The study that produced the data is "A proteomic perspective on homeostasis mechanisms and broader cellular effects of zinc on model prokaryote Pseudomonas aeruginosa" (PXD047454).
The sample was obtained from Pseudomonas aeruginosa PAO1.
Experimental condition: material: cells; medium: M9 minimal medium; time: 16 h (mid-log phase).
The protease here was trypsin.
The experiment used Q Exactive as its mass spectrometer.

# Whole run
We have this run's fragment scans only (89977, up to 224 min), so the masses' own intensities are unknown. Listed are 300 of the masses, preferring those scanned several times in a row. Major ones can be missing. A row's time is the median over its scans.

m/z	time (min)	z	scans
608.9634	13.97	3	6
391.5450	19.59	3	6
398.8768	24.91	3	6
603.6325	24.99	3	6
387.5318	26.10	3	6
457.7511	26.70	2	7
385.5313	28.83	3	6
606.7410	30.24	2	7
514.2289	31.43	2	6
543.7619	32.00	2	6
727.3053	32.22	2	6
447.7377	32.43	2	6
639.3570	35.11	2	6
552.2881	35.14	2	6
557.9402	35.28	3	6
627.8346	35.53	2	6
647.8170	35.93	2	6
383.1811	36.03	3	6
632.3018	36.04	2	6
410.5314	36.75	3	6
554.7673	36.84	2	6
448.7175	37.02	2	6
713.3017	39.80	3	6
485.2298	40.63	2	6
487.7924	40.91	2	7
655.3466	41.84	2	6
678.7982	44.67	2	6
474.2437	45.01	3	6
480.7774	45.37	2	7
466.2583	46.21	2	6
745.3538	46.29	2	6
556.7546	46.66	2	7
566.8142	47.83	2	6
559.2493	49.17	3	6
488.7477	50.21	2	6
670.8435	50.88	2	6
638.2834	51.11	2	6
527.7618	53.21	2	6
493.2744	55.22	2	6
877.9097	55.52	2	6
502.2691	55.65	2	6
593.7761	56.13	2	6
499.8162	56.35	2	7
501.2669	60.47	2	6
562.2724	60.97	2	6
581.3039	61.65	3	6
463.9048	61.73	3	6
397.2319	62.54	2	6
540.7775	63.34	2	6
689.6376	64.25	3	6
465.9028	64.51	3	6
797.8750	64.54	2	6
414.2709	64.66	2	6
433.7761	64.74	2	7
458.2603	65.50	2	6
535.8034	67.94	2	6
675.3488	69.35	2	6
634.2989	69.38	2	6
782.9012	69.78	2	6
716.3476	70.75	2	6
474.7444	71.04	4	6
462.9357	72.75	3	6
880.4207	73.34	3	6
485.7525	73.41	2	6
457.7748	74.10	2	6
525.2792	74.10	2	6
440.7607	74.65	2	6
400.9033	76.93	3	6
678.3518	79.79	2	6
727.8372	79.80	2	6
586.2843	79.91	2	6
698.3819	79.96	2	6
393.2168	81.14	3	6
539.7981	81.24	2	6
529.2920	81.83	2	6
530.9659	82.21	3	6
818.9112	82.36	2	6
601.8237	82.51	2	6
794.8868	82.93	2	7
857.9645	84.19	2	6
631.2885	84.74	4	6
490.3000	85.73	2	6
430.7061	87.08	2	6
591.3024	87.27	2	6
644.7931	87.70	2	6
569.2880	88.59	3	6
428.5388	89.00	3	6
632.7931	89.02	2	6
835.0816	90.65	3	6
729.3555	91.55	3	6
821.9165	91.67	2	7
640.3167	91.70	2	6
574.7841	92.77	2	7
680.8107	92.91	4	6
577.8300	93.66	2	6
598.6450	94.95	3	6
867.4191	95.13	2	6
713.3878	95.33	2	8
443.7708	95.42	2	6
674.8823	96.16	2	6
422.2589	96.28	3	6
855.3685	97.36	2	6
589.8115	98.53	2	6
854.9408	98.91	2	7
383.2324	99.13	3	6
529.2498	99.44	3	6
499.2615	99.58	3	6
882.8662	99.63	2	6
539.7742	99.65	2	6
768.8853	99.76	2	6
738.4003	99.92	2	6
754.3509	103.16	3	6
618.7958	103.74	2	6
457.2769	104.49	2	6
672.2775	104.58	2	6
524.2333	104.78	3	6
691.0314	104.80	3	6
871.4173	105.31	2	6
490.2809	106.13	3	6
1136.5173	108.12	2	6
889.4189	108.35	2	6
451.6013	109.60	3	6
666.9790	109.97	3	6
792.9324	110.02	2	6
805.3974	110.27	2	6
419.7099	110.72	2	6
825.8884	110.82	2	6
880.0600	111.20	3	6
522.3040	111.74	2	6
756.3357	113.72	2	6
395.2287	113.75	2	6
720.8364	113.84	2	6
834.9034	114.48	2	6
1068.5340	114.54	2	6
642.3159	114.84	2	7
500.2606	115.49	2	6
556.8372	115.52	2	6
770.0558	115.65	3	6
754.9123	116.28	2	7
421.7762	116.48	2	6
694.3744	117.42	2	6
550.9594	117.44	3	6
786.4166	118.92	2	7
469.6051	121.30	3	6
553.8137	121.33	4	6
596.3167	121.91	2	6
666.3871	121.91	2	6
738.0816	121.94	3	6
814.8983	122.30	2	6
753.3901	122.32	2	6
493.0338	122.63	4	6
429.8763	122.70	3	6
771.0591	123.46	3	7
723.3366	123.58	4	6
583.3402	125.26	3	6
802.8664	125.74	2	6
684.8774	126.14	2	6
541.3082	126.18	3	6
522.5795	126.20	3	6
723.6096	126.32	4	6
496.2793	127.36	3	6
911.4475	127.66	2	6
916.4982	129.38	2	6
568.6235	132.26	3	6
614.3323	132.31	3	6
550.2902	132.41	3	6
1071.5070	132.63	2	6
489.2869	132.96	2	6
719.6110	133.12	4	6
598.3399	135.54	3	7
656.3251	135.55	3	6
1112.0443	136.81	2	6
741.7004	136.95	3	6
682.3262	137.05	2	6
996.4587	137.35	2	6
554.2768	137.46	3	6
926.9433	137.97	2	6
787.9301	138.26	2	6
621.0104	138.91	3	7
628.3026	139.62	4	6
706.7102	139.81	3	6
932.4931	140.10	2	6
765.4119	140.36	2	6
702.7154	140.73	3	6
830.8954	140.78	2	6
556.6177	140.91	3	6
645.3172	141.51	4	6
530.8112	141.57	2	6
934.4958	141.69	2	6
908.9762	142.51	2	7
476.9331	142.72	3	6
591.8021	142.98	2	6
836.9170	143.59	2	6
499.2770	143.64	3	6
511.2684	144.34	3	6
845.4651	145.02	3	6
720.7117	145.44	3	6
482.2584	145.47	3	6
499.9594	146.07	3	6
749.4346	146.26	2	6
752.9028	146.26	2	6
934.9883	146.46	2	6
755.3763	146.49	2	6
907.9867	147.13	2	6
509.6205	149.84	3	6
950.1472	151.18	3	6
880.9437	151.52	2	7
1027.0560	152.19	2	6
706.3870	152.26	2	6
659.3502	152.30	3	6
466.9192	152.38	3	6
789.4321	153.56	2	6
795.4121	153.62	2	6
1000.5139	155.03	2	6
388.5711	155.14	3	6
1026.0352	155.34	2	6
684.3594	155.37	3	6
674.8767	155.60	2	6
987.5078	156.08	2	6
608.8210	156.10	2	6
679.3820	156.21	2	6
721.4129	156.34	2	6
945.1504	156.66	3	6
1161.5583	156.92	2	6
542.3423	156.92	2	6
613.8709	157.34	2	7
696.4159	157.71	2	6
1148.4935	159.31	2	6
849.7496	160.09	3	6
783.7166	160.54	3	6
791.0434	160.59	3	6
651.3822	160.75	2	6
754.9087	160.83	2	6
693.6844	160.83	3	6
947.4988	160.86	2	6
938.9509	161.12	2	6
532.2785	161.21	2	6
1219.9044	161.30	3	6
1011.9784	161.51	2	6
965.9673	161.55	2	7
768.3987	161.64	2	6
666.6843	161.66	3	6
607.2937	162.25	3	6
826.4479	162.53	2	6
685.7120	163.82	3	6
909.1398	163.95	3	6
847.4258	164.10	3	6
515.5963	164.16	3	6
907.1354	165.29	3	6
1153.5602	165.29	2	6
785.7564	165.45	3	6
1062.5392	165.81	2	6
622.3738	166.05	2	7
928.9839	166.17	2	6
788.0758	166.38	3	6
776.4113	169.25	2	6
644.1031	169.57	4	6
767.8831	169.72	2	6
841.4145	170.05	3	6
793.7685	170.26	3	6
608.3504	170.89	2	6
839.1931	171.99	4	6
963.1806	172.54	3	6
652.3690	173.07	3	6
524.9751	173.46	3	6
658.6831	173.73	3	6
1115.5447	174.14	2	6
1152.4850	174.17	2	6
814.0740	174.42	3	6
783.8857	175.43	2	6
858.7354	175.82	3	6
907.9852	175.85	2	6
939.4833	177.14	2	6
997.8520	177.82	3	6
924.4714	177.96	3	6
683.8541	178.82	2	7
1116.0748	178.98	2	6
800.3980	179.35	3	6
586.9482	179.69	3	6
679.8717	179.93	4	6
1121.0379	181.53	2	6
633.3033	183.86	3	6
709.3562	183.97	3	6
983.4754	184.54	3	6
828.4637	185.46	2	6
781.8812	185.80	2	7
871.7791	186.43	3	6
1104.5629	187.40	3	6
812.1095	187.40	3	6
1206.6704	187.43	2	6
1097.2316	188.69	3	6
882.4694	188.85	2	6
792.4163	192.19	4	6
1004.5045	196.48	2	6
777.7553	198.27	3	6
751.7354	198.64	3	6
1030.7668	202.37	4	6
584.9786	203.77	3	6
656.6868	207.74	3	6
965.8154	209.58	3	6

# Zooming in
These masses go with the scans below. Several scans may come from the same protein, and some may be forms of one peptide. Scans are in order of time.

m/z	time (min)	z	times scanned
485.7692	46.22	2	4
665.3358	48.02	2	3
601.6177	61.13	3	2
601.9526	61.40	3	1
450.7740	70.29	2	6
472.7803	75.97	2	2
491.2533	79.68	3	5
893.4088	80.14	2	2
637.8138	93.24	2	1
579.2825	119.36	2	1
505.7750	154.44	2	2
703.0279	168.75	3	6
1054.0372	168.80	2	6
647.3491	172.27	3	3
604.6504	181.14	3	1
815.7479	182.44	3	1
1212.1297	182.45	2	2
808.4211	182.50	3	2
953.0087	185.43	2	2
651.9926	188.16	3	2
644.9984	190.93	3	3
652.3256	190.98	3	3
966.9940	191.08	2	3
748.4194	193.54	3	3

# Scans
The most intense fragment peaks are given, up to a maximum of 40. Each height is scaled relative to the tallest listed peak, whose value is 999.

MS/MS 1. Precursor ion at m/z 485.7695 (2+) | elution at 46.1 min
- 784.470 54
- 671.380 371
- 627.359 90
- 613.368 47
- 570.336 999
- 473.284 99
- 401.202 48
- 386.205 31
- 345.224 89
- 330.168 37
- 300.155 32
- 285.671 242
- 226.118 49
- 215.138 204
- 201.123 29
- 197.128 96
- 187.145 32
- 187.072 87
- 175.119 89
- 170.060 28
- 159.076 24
Proposed sequence: ADITPQVAR
Confidence: almost certain
Source protein: ATP phosphoribosyltransferase regulatory subunit (hisZ, Q9HUM5)
Matched peaks: 159.076 a2, 175.119 y1, 187.072 b2, 187.145 int(IT-CO), 197.128 int(IT-H2O), 215.138 int(IT), 226.118 int(PQ), 285.671 y5++, 300.155 b3, 330.168 int(DIT), 345.224 y3, 401.202 b4, 473.284 y4, 570.336 y5, 671.380 y6, 784.470 y7

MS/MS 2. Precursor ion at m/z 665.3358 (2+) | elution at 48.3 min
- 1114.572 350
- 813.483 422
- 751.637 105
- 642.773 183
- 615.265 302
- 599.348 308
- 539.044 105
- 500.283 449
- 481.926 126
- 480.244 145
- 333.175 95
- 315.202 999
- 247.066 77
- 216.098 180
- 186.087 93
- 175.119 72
Proposed sequence: QSAAEQRQQQR
Confidence: about even
Source protein: Bacterial conjugation TrbI-like protein (TUEID40_06523, A0A5E5RBS3), if the peptide is right
Matched peaks: 175.119 y1, 216.098 b2, 615.265 b6, 1114.572 y9

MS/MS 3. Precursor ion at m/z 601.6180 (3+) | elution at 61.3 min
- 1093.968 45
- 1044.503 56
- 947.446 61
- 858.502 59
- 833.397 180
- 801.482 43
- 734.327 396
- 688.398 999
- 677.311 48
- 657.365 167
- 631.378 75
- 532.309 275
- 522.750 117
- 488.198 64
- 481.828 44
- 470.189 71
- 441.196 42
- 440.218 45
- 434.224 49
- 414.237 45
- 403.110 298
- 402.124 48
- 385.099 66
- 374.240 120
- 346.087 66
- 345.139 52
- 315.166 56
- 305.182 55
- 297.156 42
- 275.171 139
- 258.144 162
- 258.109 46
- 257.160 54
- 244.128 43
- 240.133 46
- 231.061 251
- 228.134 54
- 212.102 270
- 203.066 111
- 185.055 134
Proposed sequence: QSEIETAPNVGNEESAK
Confidence: almost certain
Source protein: Probable purine-binding chemotaxis protein (PA1464, G3XD72)
Matched peaks: 305.182 y3, 345.139 b3, 434.224 y4, 440.218 b4-H2O, 441.196 b4-NH3, 522.750 y10++, 677.311 y6, 734.327 y7, 833.397 y8, 947.446 y9

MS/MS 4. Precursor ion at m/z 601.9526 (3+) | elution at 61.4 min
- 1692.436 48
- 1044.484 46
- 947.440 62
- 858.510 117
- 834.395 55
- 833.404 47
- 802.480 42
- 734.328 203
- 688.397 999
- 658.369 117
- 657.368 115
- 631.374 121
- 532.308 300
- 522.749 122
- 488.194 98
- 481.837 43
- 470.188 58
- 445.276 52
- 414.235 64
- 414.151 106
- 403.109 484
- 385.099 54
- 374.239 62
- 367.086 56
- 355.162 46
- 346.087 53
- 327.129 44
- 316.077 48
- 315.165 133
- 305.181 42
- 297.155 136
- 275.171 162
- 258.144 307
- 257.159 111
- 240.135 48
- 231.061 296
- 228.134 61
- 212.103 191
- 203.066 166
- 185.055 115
Proposed sequence: QSEIETAPNVGNEESAK as its M+1 isotope
Confidence: highly likely
Source protein: Probable purine-binding chemotaxis protein (PA1464, G3XD72)
Matched peaks: 305.181 y3, 327.129 b3-H2O, 522.749 y10++, 734.328 y7, 833.404 y8, 947.440 y9, 1044.484 y10

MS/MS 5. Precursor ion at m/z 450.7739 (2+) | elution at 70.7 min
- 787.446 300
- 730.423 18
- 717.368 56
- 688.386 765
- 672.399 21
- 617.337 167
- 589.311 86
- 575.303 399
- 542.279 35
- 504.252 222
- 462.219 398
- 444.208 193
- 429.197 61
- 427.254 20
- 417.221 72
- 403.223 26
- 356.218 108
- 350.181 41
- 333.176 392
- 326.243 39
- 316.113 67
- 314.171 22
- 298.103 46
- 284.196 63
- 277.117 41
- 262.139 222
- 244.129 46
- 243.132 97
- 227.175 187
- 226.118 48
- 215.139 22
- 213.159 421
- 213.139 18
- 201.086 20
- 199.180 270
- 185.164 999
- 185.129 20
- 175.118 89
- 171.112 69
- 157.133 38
Proposed sequence: IVIIEADK
Confidence: almost certain
Source protein: Probable purine-binding chemotaxis protein (PA1464, G3XD72)
Matched peaks: 185.164 a2, 199.180 int(II-CO), 201.086 int(EA), 213.159 b2, 215.139 int(IE-CO), 227.175 int(II), 243.132 int(IE), 244.129 y2-H2O, 262.139 y2, 298.103 int(EAD-H2O), 314.171 int(IEA), 316.113 int(EAD), 326.243 b3, 333.176 y3, 356.218 int(IIE), 427.254 int(IIEA), 429.197 int(IEAD), 444.208 y4-H2O, 462.219 y4, 575.303 y5, 688.386 y6

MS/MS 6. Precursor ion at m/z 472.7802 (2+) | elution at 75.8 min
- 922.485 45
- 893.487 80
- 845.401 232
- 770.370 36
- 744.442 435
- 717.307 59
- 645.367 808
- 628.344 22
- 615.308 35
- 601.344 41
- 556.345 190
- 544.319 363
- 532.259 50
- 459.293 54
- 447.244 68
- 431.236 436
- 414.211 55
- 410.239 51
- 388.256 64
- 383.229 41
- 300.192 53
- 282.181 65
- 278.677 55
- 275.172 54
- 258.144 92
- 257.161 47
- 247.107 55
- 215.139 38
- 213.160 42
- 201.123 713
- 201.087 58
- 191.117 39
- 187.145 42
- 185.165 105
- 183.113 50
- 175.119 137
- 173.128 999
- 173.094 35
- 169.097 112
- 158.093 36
Proposed sequence: SLVTLGQAR
Confidence: almost certain
Source protein: ATP phosphoribosyltransferase regulatory subunit (hisZ, Q9HUM5)
Matched peaks: 158.093 y1-NH3, 173.128 a2, 175.119 y1, 183.113 b2-H2O, 185.165 int(LV-CO), 187.145 int(TL-CO), 201.123 b2, 213.160 int(LV), 215.139 int(TL), 282.181 b3-H2O, 300.192 b3, 383.229 b4-H2O, 414.211 y4-NH3, 431.236 y4, 544.319 y5, 628.344 y6-NH3, 645.367 y6, 744.442 y7

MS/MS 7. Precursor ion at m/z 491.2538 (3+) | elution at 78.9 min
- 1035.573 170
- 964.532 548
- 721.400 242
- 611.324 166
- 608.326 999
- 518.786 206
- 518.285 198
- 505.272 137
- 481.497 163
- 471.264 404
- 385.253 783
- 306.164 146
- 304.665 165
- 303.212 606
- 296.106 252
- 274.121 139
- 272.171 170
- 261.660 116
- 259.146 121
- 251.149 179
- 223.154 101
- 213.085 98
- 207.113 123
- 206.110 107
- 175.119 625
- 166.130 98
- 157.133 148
Proposed sequence: LC(+57.02)YAGSVLHAQPR
Confidence: almost certain
Source protein: ATP phosphoribosyltransferase regulatory subunit (hisZ, Q9HUM5)
Matched peaks: 175.119 y1, 223.154 int(LH-CO), 251.149 int(LH), 272.171 y2, 274.121 b2, 304.665 y5++, 471.264 y4, 518.285 y10++, 518.786 y10++ isotope, 608.326 y5, 721.400 y6, 964.532 y9, 1035.573 y10

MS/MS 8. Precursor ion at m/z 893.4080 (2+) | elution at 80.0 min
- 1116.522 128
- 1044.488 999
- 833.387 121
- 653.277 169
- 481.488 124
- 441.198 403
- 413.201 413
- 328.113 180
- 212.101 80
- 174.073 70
Proposed sequence: (-17.03)-QSEIETAPNVGNEESAK
Confidence: highly likely
Source protein: Probable purine-binding chemotaxis protein (PA1464, G3XD72)
Matched peaks: 212.101 int(PN), 328.113 b3, 413.201 a4, 441.198 b4, 653.277 b6-H2O, 833.387 y8, 1044.488 y10

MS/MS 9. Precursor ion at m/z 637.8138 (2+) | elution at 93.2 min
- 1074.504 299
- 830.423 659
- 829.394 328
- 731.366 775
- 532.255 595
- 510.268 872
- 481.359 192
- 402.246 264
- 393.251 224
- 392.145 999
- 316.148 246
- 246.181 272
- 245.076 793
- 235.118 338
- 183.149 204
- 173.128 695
Proposed sequence: SLDEVAEEGIGR
Confidence: highly likely
Source protein: NADPH-dependent 7-cyano-7-deazaguanine reductase (queF, Q9I037)
Matched peaks: 173.128 a2, 316.148 b3, 402.246 y4, 731.366 y7, 830.423 y8, 1074.504 y10

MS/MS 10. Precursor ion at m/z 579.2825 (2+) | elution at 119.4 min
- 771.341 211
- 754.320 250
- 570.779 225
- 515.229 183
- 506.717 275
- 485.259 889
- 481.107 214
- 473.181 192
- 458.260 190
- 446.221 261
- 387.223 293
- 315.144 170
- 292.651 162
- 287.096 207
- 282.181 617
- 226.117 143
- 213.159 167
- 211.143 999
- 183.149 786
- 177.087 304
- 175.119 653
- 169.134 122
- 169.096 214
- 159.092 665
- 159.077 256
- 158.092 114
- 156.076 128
Proposed sequence: DGNWQVAPLAS
Confidence: almost certain
Source protein: ATP phosphoribosyltransferase regulatory subunit (hisZ, Q9HUM5)
Matched peaks: 159.077 y2-H2O, 159.092 imm. W, 177.087 y2, 282.181 int(APL), 287.096 b3, 387.223 y4, 458.260 y5, 473.181 b4, 754.320 b7-NH3, 771.341 b7

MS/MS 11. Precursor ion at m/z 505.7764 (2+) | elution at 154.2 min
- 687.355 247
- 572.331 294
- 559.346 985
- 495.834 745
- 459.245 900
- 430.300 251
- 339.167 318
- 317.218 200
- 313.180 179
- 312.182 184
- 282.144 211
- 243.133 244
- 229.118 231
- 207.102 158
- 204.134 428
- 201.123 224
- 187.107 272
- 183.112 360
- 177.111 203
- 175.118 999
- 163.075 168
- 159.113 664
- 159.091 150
Proposed sequence: (-17.03)-QVLDLFHR
Confidence: almost certain
Source protein: ATP phosphoribosyltransferase regulatory subunit (hisZ, Q9HUM5)
Matched peaks: 175.118 y1, 183.112 a2, 459.245 y3, 572.331 y4, 687.355 y5

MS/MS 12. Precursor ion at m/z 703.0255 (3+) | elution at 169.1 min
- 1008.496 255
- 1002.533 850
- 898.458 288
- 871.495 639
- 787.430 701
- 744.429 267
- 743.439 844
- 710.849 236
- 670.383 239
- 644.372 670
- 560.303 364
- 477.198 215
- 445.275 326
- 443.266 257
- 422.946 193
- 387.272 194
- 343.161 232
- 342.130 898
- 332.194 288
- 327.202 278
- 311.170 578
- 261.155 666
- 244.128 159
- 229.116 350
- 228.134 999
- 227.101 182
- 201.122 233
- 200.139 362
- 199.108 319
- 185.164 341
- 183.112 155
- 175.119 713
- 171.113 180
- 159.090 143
Proposed sequence: LDNESYGINVMQVQEVLR
Confidence: highly likely
Source protein: Probable purine-binding chemotaxis protein (PA1464, G3XD72)
Matched peaks: 175.119 y1, 201.122 a2, 229.116 b2, 343.161 b3, 387.272 y3, 644.372 y5, 743.439 y6, 871.495 y7, 1002.533 y8
Probable second peptide in the scan: VLNLTFPEDYQNLDLANK [z=3] - 261.155 y2, 327.202 b3, 332.194 y3, 445.275 y4, 560.303 y5, 787.430 y7

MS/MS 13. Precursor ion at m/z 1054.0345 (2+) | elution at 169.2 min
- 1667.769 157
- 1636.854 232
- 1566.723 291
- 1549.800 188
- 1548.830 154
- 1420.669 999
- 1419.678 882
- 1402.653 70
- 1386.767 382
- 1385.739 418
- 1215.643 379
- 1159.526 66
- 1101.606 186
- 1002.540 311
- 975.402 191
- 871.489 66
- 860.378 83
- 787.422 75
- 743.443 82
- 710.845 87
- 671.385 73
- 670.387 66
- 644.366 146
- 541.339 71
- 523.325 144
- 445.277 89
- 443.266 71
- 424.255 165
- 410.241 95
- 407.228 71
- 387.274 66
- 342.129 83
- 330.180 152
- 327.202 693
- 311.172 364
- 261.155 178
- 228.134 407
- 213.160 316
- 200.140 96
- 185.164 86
Same neutral mass as scan 12, at another charge and at about the same time. The peaks in common include scan 12's y3, y5, y6, y7 and y8.
Proposed sequence: LDNESYGINVMQVQEVLR
Confidence: highly likely
Lower-ranked matches: VLNLTFPEDYQNLDLANK, less likely
Source protein: Probable purine-binding chemotaxis protein (PA1464, G3XD72)
Matched peaks for the leading candidate: 327.202 int(INV), 387.274 y3, 644.366 y5, 743.443 y6, 871.489 y7, 1002.540 y8, 1101.606 y9, 1215.643 y10, 1385.739 y12, 1548.830 y13

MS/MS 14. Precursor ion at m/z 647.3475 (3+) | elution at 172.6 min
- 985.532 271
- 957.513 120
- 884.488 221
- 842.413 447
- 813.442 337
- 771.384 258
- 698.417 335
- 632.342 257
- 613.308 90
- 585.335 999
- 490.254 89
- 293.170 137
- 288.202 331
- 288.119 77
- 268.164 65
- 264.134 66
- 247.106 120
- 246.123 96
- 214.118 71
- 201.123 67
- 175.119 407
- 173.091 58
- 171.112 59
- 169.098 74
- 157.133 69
Proposed sequence: KAVDEVEALTADLPAELR
Confidence: almost certain
Source protein: ATP phosphoribosyltransferase regulatory subunit (hisZ, Q9HUM5)
Matched peaks: 169.098 int(PA), 171.112 int(AV), 173.091 int(TA), 175.119 y1, 288.119 int(TAD), 288.202 y2, 293.170 y5++, 585.335 y5, 613.308 b12-NH3++, 698.417 y6, 771.384 b7, 813.442 y7, 842.413 b8, 884.488 y8, 985.532 y9

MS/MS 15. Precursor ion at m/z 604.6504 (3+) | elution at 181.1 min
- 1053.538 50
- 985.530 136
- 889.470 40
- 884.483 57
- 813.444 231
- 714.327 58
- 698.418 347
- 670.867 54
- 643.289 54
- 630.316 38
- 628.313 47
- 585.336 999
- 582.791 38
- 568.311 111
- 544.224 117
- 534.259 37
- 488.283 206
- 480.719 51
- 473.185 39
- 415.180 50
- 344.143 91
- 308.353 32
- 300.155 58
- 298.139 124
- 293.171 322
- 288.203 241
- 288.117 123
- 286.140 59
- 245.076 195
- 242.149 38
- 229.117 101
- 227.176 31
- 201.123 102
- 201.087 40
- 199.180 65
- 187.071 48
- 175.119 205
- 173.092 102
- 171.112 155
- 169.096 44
Relative to scan 14, the neutral mass is about 128.09 Da lighter. Recurring here: scan 14's y1, y2, y5, y5++, y6, y7, y8 and y9. Moved by the same mass: that scan's b7 to 643.289 (b6 here), b8 to 714.327 (b7 here).
Proposed sequence: AVDEVEALTADLPAELR
Confidence: almost certain
Source protein: ATP phosphoribosyltransferase regulatory subunit (hisZ, Q9HUM5)
Matched peaks: 169.096 int(PA), 171.112 b2, 173.092 int(TA), 175.119 y1, 187.071 int(AD), 201.087 int(EA), 201.123 int(EV-CO), 229.117 int(EV), 245.076 int(DE), 286.140 b3, 288.117 int(TAD), 288.203 y2, 293.171 y5++, 298.139 int(PAE), 300.155 int(VEA), 344.143 int(VDE), 415.180 b4, 473.185 int(DEVE), 488.283 y4, 568.311 y5-NH3, 585.336 y5, 643.289 b6, 698.418 y6, 714.327 b7, 813.444 y7, 884.483 y8, 985.530 y9

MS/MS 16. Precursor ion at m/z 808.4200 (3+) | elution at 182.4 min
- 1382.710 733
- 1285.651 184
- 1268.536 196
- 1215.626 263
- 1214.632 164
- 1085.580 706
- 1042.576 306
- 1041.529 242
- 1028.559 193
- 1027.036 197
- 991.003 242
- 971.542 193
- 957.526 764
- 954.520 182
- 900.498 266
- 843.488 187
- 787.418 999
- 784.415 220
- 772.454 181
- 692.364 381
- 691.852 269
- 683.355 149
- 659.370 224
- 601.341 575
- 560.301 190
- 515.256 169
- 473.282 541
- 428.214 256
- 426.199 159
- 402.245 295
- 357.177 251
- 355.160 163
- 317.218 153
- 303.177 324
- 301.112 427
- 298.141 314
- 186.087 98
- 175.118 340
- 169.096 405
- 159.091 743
Proposed sequence: LDQAVSGIWAPAEGAGLWQAVQR
Confidence: almost certain
Source protein: ATP phosphoribosyltransferase regulatory subunit (hisZ, Q9HUM5)
Matched peaks: 159.091 imm. W, 169.096 int(AP), 175.118 y1, 186.087 int(GAG), 298.141 int(PAE), 303.177 y2, 355.160 int(PAEG), 357.177 b3, 402.245 y3, 426.199 int(PAEGA), 428.214 b4, 473.282 y4, 601.341 y5, 683.355 y13-NH3++, 691.852 y13++, 784.415 b8, 787.418 y6, 900.498 y7, 957.526 y8, 1028.559 y9, 1041.529 b10, 1085.580 y10, 1214.632 y11, 1285.651 y12, 1382.710 y13

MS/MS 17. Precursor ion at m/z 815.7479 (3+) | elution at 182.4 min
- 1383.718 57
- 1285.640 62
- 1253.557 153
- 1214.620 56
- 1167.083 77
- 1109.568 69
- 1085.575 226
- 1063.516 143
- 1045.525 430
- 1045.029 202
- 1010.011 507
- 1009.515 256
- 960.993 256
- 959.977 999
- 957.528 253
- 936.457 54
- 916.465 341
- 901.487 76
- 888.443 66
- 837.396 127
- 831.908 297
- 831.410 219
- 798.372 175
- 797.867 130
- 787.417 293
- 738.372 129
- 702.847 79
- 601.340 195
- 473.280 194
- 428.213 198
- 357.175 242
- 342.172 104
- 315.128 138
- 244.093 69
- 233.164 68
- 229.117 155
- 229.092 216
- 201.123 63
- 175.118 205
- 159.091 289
Proposed sequence: no peptide assigned

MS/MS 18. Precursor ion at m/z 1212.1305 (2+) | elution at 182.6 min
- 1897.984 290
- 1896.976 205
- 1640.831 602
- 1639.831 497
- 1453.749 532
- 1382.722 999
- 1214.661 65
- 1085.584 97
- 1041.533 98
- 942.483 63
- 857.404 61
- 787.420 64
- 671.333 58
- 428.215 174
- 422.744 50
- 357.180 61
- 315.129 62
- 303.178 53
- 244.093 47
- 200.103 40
Same neutral mass as scan 16, at another charge and at about the same time. Shared peaks include that scan's b3, b4, b10, y2, y6, y10 and y13.
Proposed sequence: LDQAVSGIWAPAEGAGLWQAVQR
Confidence: highly likely
Source protein: ATP phosphoribosyltransferase regulatory subunit (hisZ, Q9HUM5)
Matched peaks: 200.103 int(QA), 244.093 int(DQ), 303.178 y2, 315.129 int(DQA), 357.180 b3, 428.215 b4, 671.333 b7, 787.420 y6, 1041.533 b10, 1085.584 y10, 1382.722 y13, 1453.749 y14, 1639.831 y15, 1640.831 y15 isotope, 1896.976 y18, 1897.984 y18 isotope

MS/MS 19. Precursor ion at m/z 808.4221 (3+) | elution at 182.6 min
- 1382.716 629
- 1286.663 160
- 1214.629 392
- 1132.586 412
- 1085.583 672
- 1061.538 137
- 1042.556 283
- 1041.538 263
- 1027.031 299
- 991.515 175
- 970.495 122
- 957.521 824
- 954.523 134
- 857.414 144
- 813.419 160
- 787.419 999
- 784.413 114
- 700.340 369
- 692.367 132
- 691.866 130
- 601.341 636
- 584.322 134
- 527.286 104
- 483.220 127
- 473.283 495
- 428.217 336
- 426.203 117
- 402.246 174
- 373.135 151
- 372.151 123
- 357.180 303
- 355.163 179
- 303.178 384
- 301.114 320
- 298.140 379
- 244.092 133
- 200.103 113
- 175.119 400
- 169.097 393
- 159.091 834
Same neutral mass as scan 18, at another charge and at about the same time. The peaks in common include scan 18's b3, b4, b10, y2, y6, y10 and y13.
Proposed sequence: LDQAVSGIWAPAEGAGLWQAVQR
Confidence: almost certain
Source protein: ATP phosphoribosyltransferase regulatory subunit (hisZ, Q9HUM5)
Matched peaks: 159.091 imm. W, 169.097 int(AP), 175.119 y1, 200.103 int(QA), 244.092 int(DQ), 298.140 int(PAE), 303.178 y2, 355.163 int(PAEG), 357.180 b3, 402.246 y3, 428.217 b4, 473.283 y4, 483.220 int(PAEGAG), 527.286 b5, 584.322 y5-NH3, 601.341 y5, 691.866 y13++, 692.367 y13++ isotope, 784.413 b8, 787.419 y6, 957.521 y8, 970.495 b9, 1041.538 b10, 1085.583 y10, 1214.629 y11, 1382.716 y13

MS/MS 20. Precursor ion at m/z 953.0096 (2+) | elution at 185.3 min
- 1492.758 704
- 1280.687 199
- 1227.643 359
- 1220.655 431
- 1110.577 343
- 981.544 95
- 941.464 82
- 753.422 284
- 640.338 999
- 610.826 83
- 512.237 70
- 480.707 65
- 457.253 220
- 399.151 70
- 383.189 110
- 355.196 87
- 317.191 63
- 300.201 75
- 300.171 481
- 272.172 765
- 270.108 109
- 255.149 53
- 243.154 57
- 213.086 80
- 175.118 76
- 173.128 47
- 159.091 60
Proposed sequence: WLLPDGIEEVLPPEAAR
Confidence: almost certain
Source protein: ATP phosphoribosyltransferase regulatory subunit (hisZ, Q9HUM5)
Matched peaks: 159.091 imm. W, 175.118 y1, 213.086 int(PD), 270.108 int(PDG), 272.172 a2, 300.171 b2, 317.191 y3, 383.189 int(LPDG), 512.237 int(PDGIE), 640.338 y6, 753.422 y7, 981.544 y9, 1110.577 y10, 1280.687 y12, 1492.758 y14

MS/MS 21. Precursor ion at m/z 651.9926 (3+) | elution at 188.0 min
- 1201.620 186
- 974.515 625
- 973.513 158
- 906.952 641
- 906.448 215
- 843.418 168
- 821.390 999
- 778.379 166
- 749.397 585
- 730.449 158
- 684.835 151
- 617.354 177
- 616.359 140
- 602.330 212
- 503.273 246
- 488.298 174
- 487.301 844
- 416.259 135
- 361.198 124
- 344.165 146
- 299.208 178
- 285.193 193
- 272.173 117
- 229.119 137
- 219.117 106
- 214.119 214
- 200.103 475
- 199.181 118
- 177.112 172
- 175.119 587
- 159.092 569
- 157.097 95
Proposed sequence: AAGLSGEVEQQLFDALQR with a sodium ion in place of a proton (+21.982 Da) (unlocalised)
Confidence: highly likely
Source protein: ATP phosphoribosyltransferase regulatory subunit (hisZ, Q9HUM5)
Matched peaks: 175.119 y1, 200.103 b3, 229.119 int(EV), 416.259 y3, 487.301 y4, 602.330 y5, 684.835 y11++, 749.397 y6, 821.390 y14++, 906.448 y16++, 973.513 y8-NH3

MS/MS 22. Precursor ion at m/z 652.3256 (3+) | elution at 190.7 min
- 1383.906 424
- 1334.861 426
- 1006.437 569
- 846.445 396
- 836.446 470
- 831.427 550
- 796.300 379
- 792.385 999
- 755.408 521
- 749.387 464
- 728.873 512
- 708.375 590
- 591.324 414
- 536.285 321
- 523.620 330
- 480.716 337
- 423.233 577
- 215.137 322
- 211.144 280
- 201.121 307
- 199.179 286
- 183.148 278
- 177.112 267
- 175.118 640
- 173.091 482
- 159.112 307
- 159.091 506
Proposed sequence: ATAQSAEDPILQWVTFR with a sodium ion in place of a proton (+21.982 Da); the site is not settled
Confidence: highly likely
Source protein: Probable purine-binding chemotaxis protein (PA1464, G3XD72)
Matched peaks: 159.091 imm. W, 173.091 b2, 175.118 y1, 183.148 int(PI-CO), 201.121 int(VT), 211.144 int(PI), 423.233 y3, 708.375 y5, 792.385 y13++, 796.300 b8, 836.446 y6, 1006.437 b10

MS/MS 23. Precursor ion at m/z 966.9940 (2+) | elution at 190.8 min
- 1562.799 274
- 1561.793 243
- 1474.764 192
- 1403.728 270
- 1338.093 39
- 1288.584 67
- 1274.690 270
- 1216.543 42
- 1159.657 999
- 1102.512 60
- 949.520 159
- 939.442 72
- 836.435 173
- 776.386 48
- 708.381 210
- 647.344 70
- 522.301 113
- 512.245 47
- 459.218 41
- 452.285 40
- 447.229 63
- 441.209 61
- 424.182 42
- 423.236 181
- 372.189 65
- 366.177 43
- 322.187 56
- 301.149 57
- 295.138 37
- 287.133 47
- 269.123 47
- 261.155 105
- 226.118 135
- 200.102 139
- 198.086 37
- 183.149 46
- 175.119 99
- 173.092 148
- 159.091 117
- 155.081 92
Against scan 22, this peptide measures about 21.98 Da lighter. Recurring here: that scan's b2, y1, y3, y5 and y6.
Proposed sequence: ATAQSAEDPILQWVTFR
Confidence: almost certain
Source protein: Probable purine-binding chemotaxis protein (PA1464, G3XD72)
Matched peaks: 155.081 b2-H2O, 159.091 imm. W, 173.092 b2, 175.119 y1, 200.102 int(AQ), 226.118 b3-H2O, 269.123 int(AQS-H2O), 287.133 int(AQS), 301.149 int(TAQ), 322.187 y2, 372.189 b4, 423.236 y3, 441.209 b5-H2O, 452.285 int(PILQ), 459.218 b5, 512.245 b6-H2O, 522.301 y4, 708.381 y5, 836.435 y6, 949.520 y7, 1159.657 y9, 1274.690 y10, 1403.728 y11, 1474.764 y12, 1561.793 y13, 1562.799 y13 isotope

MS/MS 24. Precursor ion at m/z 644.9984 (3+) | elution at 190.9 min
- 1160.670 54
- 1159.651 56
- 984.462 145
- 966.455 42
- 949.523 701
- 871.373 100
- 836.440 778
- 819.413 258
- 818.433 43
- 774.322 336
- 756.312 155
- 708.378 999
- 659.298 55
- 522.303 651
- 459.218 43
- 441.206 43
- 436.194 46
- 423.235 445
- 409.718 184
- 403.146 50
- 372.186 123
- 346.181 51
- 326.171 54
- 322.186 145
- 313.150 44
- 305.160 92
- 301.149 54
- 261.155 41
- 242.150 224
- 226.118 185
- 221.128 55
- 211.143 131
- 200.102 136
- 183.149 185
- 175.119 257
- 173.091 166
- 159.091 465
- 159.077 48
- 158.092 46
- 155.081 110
The same neutral mass as scan 23, at another charge and at about the same time. The peaks in common include that scan's y1, y2, y3, y4, y5, y6, y7 and y9.
Proposed sequence: ATAQSAEDPILQWVTFR
Confidence: almost certain
Source protein: Probable purine-binding chemotaxis protein (PA1464, G3XD72)
Matched peaks: 155.081 b2-H2O, 158.092 y1-NH3, 159.077 int(SA), 159.091 imm. W, 173.091 b2, 175.119 y1, 183.149 int(PI-CO), 200.102 int(AQ), 211.143 int(PI), 226.118 b3-H2O, 242.150 int(LQ), 301.149 int(TAQ), 305.160 y2-NH3, 322.186 y2, 326.171 int(DPI), 346.181 y5-NH3++, 372.186 b4, 403.146 int(SAED), 409.718 y6-H2O++, 423.235 y3, 441.206 b5-H2O, 459.218 b5, 522.303 y4, 659.298 b7, 708.378 y5, 756.312 b8-H2O, 774.322 b8, 818.433 y6-H2O, 819.413 y6-NH3, 836.440 y6, 871.373 b9, 949.523 y7, 966.455 b10-H2O, 984.462 b10, 1159.651 y9

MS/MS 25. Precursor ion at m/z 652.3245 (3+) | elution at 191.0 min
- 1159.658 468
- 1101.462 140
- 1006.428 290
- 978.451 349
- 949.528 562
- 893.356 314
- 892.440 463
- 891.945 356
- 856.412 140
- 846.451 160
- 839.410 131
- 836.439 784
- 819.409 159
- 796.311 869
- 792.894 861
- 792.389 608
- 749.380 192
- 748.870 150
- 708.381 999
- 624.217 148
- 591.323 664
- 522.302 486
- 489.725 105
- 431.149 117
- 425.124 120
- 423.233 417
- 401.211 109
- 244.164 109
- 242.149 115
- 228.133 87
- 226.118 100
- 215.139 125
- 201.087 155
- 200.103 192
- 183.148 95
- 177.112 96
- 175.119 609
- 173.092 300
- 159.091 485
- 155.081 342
Same precursor as scan 22 and at about the same time. Recurring here: scan 22's b2, b8, b10, y1, y3, y5, y6 and y13++.
Proposed sequence: ATAQSAEDPILQWVTFR, carrying a sodium ion in place of a proton (+21.982 Da) at an undetermined site
Confidence: highly likely
Source protein: Probable purine-binding chemotaxis protein (PA1464, G3XD72)
Matched peaks: 155.081 b2-H2O, 159.091 imm. W, 173.092 b2, 175.119 y1, 200.103 int(AQ), 226.118 b3-H2O, 242.149 int(LQ), 423.233 y3, 425.124 int(SAE(+21.98)D), 522.302 y4, 708.381 y5, 748.870 y12++, 792.389 y13++, 792.894 y13++ isotope, 796.311 b8, 819.409 y6-NH3, 836.439 y6, 856.412 y14++, 891.945 y15++, 892.440 y15++ isotope, 893.356 b9, 949.528 y7, 978.451 a10, 1006.428 b10, 1159.658 y9

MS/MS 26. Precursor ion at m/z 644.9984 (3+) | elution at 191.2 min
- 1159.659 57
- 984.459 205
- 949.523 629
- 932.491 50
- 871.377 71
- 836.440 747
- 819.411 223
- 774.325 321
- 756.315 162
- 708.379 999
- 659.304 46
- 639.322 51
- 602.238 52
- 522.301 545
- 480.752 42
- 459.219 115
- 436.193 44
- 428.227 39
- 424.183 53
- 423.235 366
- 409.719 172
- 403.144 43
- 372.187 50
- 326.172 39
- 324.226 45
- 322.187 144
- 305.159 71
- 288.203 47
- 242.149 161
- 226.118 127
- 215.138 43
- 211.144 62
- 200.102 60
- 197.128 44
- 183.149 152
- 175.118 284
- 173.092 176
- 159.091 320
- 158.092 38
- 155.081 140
The same precursor as scan 24 and at about the same time. The peaks in common include that scan's y1, y2, y3, y4, y5, y6, y7 and y9.
Proposed sequence: ATAQSAEDPILQWVTFR
Confidence: almost certain
Source protein: Probable purine-binding chemotaxis protein (PA1464, G3XD72)
Matched peaks: 155.081 b2-H2O, 158.092 y1-NH3, 159.091 imm. W, 173.092 b2, 175.118 y1, 183.149 int(PI-CO), 200.102 int(AQ), 211.144 int(PI), 226.118 b3-H2O, 242.149 int(LQ), 305.159 y2-NH3, 322.187 y2, 324.226 int(PIL), 326.172 int(DPI), 372.187 b4, 403.144 int(SAED), 409.719 y6-H2O++, 423.235 y3, 428.227 int(LQW), 459.219 b5, 522.301 y4, 639.322 prec-NH3+++, 659.304 b7, 708.379 y5, 756.315 b8-H2O, 774.325 b8, 819.411 y6-NH3, 836.440 y6, 871.377 b9, 932.491 y7-NH3, 949.523 y7, 984.459 b10, 1159.659 y9

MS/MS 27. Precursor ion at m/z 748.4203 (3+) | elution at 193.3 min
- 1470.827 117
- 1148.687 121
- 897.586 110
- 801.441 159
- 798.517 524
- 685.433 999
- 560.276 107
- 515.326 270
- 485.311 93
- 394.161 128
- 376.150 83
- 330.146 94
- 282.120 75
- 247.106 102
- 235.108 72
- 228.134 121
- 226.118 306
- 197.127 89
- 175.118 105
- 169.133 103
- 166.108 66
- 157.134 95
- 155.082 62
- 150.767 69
Proposed sequence: YTEIAPVPGAPSYVLGIINLR
Confidence: highly likely
Source protein: Probable purine-binding chemotaxis protein (PA1464, G3XD72)
Matched peaks: 155.082 int(PG), 169.133 int(PV-CO), 175.118 y1, 197.127 int(PV), 226.118 int(PGA), 228.134 int(IN), 247.106 b2-H2O, 376.150 b3-H2O, 394.161 b3, 515.326 y4, 560.276 b5-H2O, 685.433 y6, 798.517 y7, 897.586 y8

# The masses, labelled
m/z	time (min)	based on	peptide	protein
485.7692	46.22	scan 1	ADITPQVAR	hisZ
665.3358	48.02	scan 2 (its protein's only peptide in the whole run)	QSAAEQRQQQR (only a guess)	Bacterial conjugation TrbI-like protein (A0A5E5RBS3), if the peptide is right (rests on one peptide)
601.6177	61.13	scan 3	QSEIETAPNVGNEESAK	Probable purine-binding chemotaxis protein (G3XD72)
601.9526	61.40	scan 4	QSEIETAPNVGNEESAK as its M+1 isotope	Probable purine-binding chemotaxis protein (G3XD72)
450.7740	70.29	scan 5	IVIIEADK	Probable purine-binding chemotaxis protein (G3XD72)
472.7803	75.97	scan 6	SLVTLGQAR	hisZ
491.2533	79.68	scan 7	LC(+57.02)YAGSVLHAQPR	hisZ
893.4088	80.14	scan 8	(-17.03)-QSEIETAPNVGNEESAK	Probable purine-binding chemotaxis protein (G3XD72)
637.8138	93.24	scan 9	SLDEVAEEGIGR	queF
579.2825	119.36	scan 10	DGNWQVAPLAS	hisZ
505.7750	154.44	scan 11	(-17.03)-QVLDLFHR	hisZ
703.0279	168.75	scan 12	LDNESYGINVMQVQEVLR	Probable purine-binding chemotaxis protein (G3XD72)
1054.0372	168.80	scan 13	LDNESYGINVMQVQEVLR	Probable purine-binding chemotaxis protein (G3XD72)
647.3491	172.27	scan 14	KAVDEVEALTADLPAELR	hisZ
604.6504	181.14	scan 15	AVDEVEALTADLPAELR	hisZ
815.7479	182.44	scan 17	unknown	-
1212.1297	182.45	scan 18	LDQAVSGIWAPAEGAGLWQAVQR	hisZ
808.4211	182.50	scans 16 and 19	LDQAVSGIWAPAEGAGLWQAVQR	hisZ
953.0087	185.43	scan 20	WLLPDGIEEVLPPEAAR	hisZ
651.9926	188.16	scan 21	AAGLSGEVEQQLFDALQR, carrying a sodium ion in place of a proton (+21.982 Da) at an undetermined site	hisZ
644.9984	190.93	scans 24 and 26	ATAQSAEDPILQWVTFR	Probable purine-binding chemotaxis protein (G3XD72)
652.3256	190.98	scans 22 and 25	ATAQSAEDPILQWVTFR with a sodium ion in place of a proton (+21.982 Da); the site is not settled	Probable purine-binding chemotaxis protein (G3XD72)
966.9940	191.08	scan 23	ATAQSAEDPILQWVTFR	Probable purine-binding chemotaxis protein (G3XD72)
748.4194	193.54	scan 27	YTEIAPVPGAPSYVLGIINLR	Probable purine-binding chemotaxis protein (G3XD72)

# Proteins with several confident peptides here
- Scans 1, 6, 7, 10, 11, 14, 15, 16, 18, 19, 20 and 21: 10 peptides of ATP phosphoribosyltransferase regulatory subunit (hisZ, Q9HUM5). These scans cover residues 7-23, 30-37, 82-90, 104-116, 175-210, 320-351 and 384-394 of its 394 residues.
- Scans 3, 4, 5, 8, 12, 13, 22, 23, 24, 25, 26 and 27: 5 peptides of Probable purine-binding chemotaxis protein (PA1464, G3XD72). These scans cover residues 4-59, 85-92 and 110-126 of its 159 residues.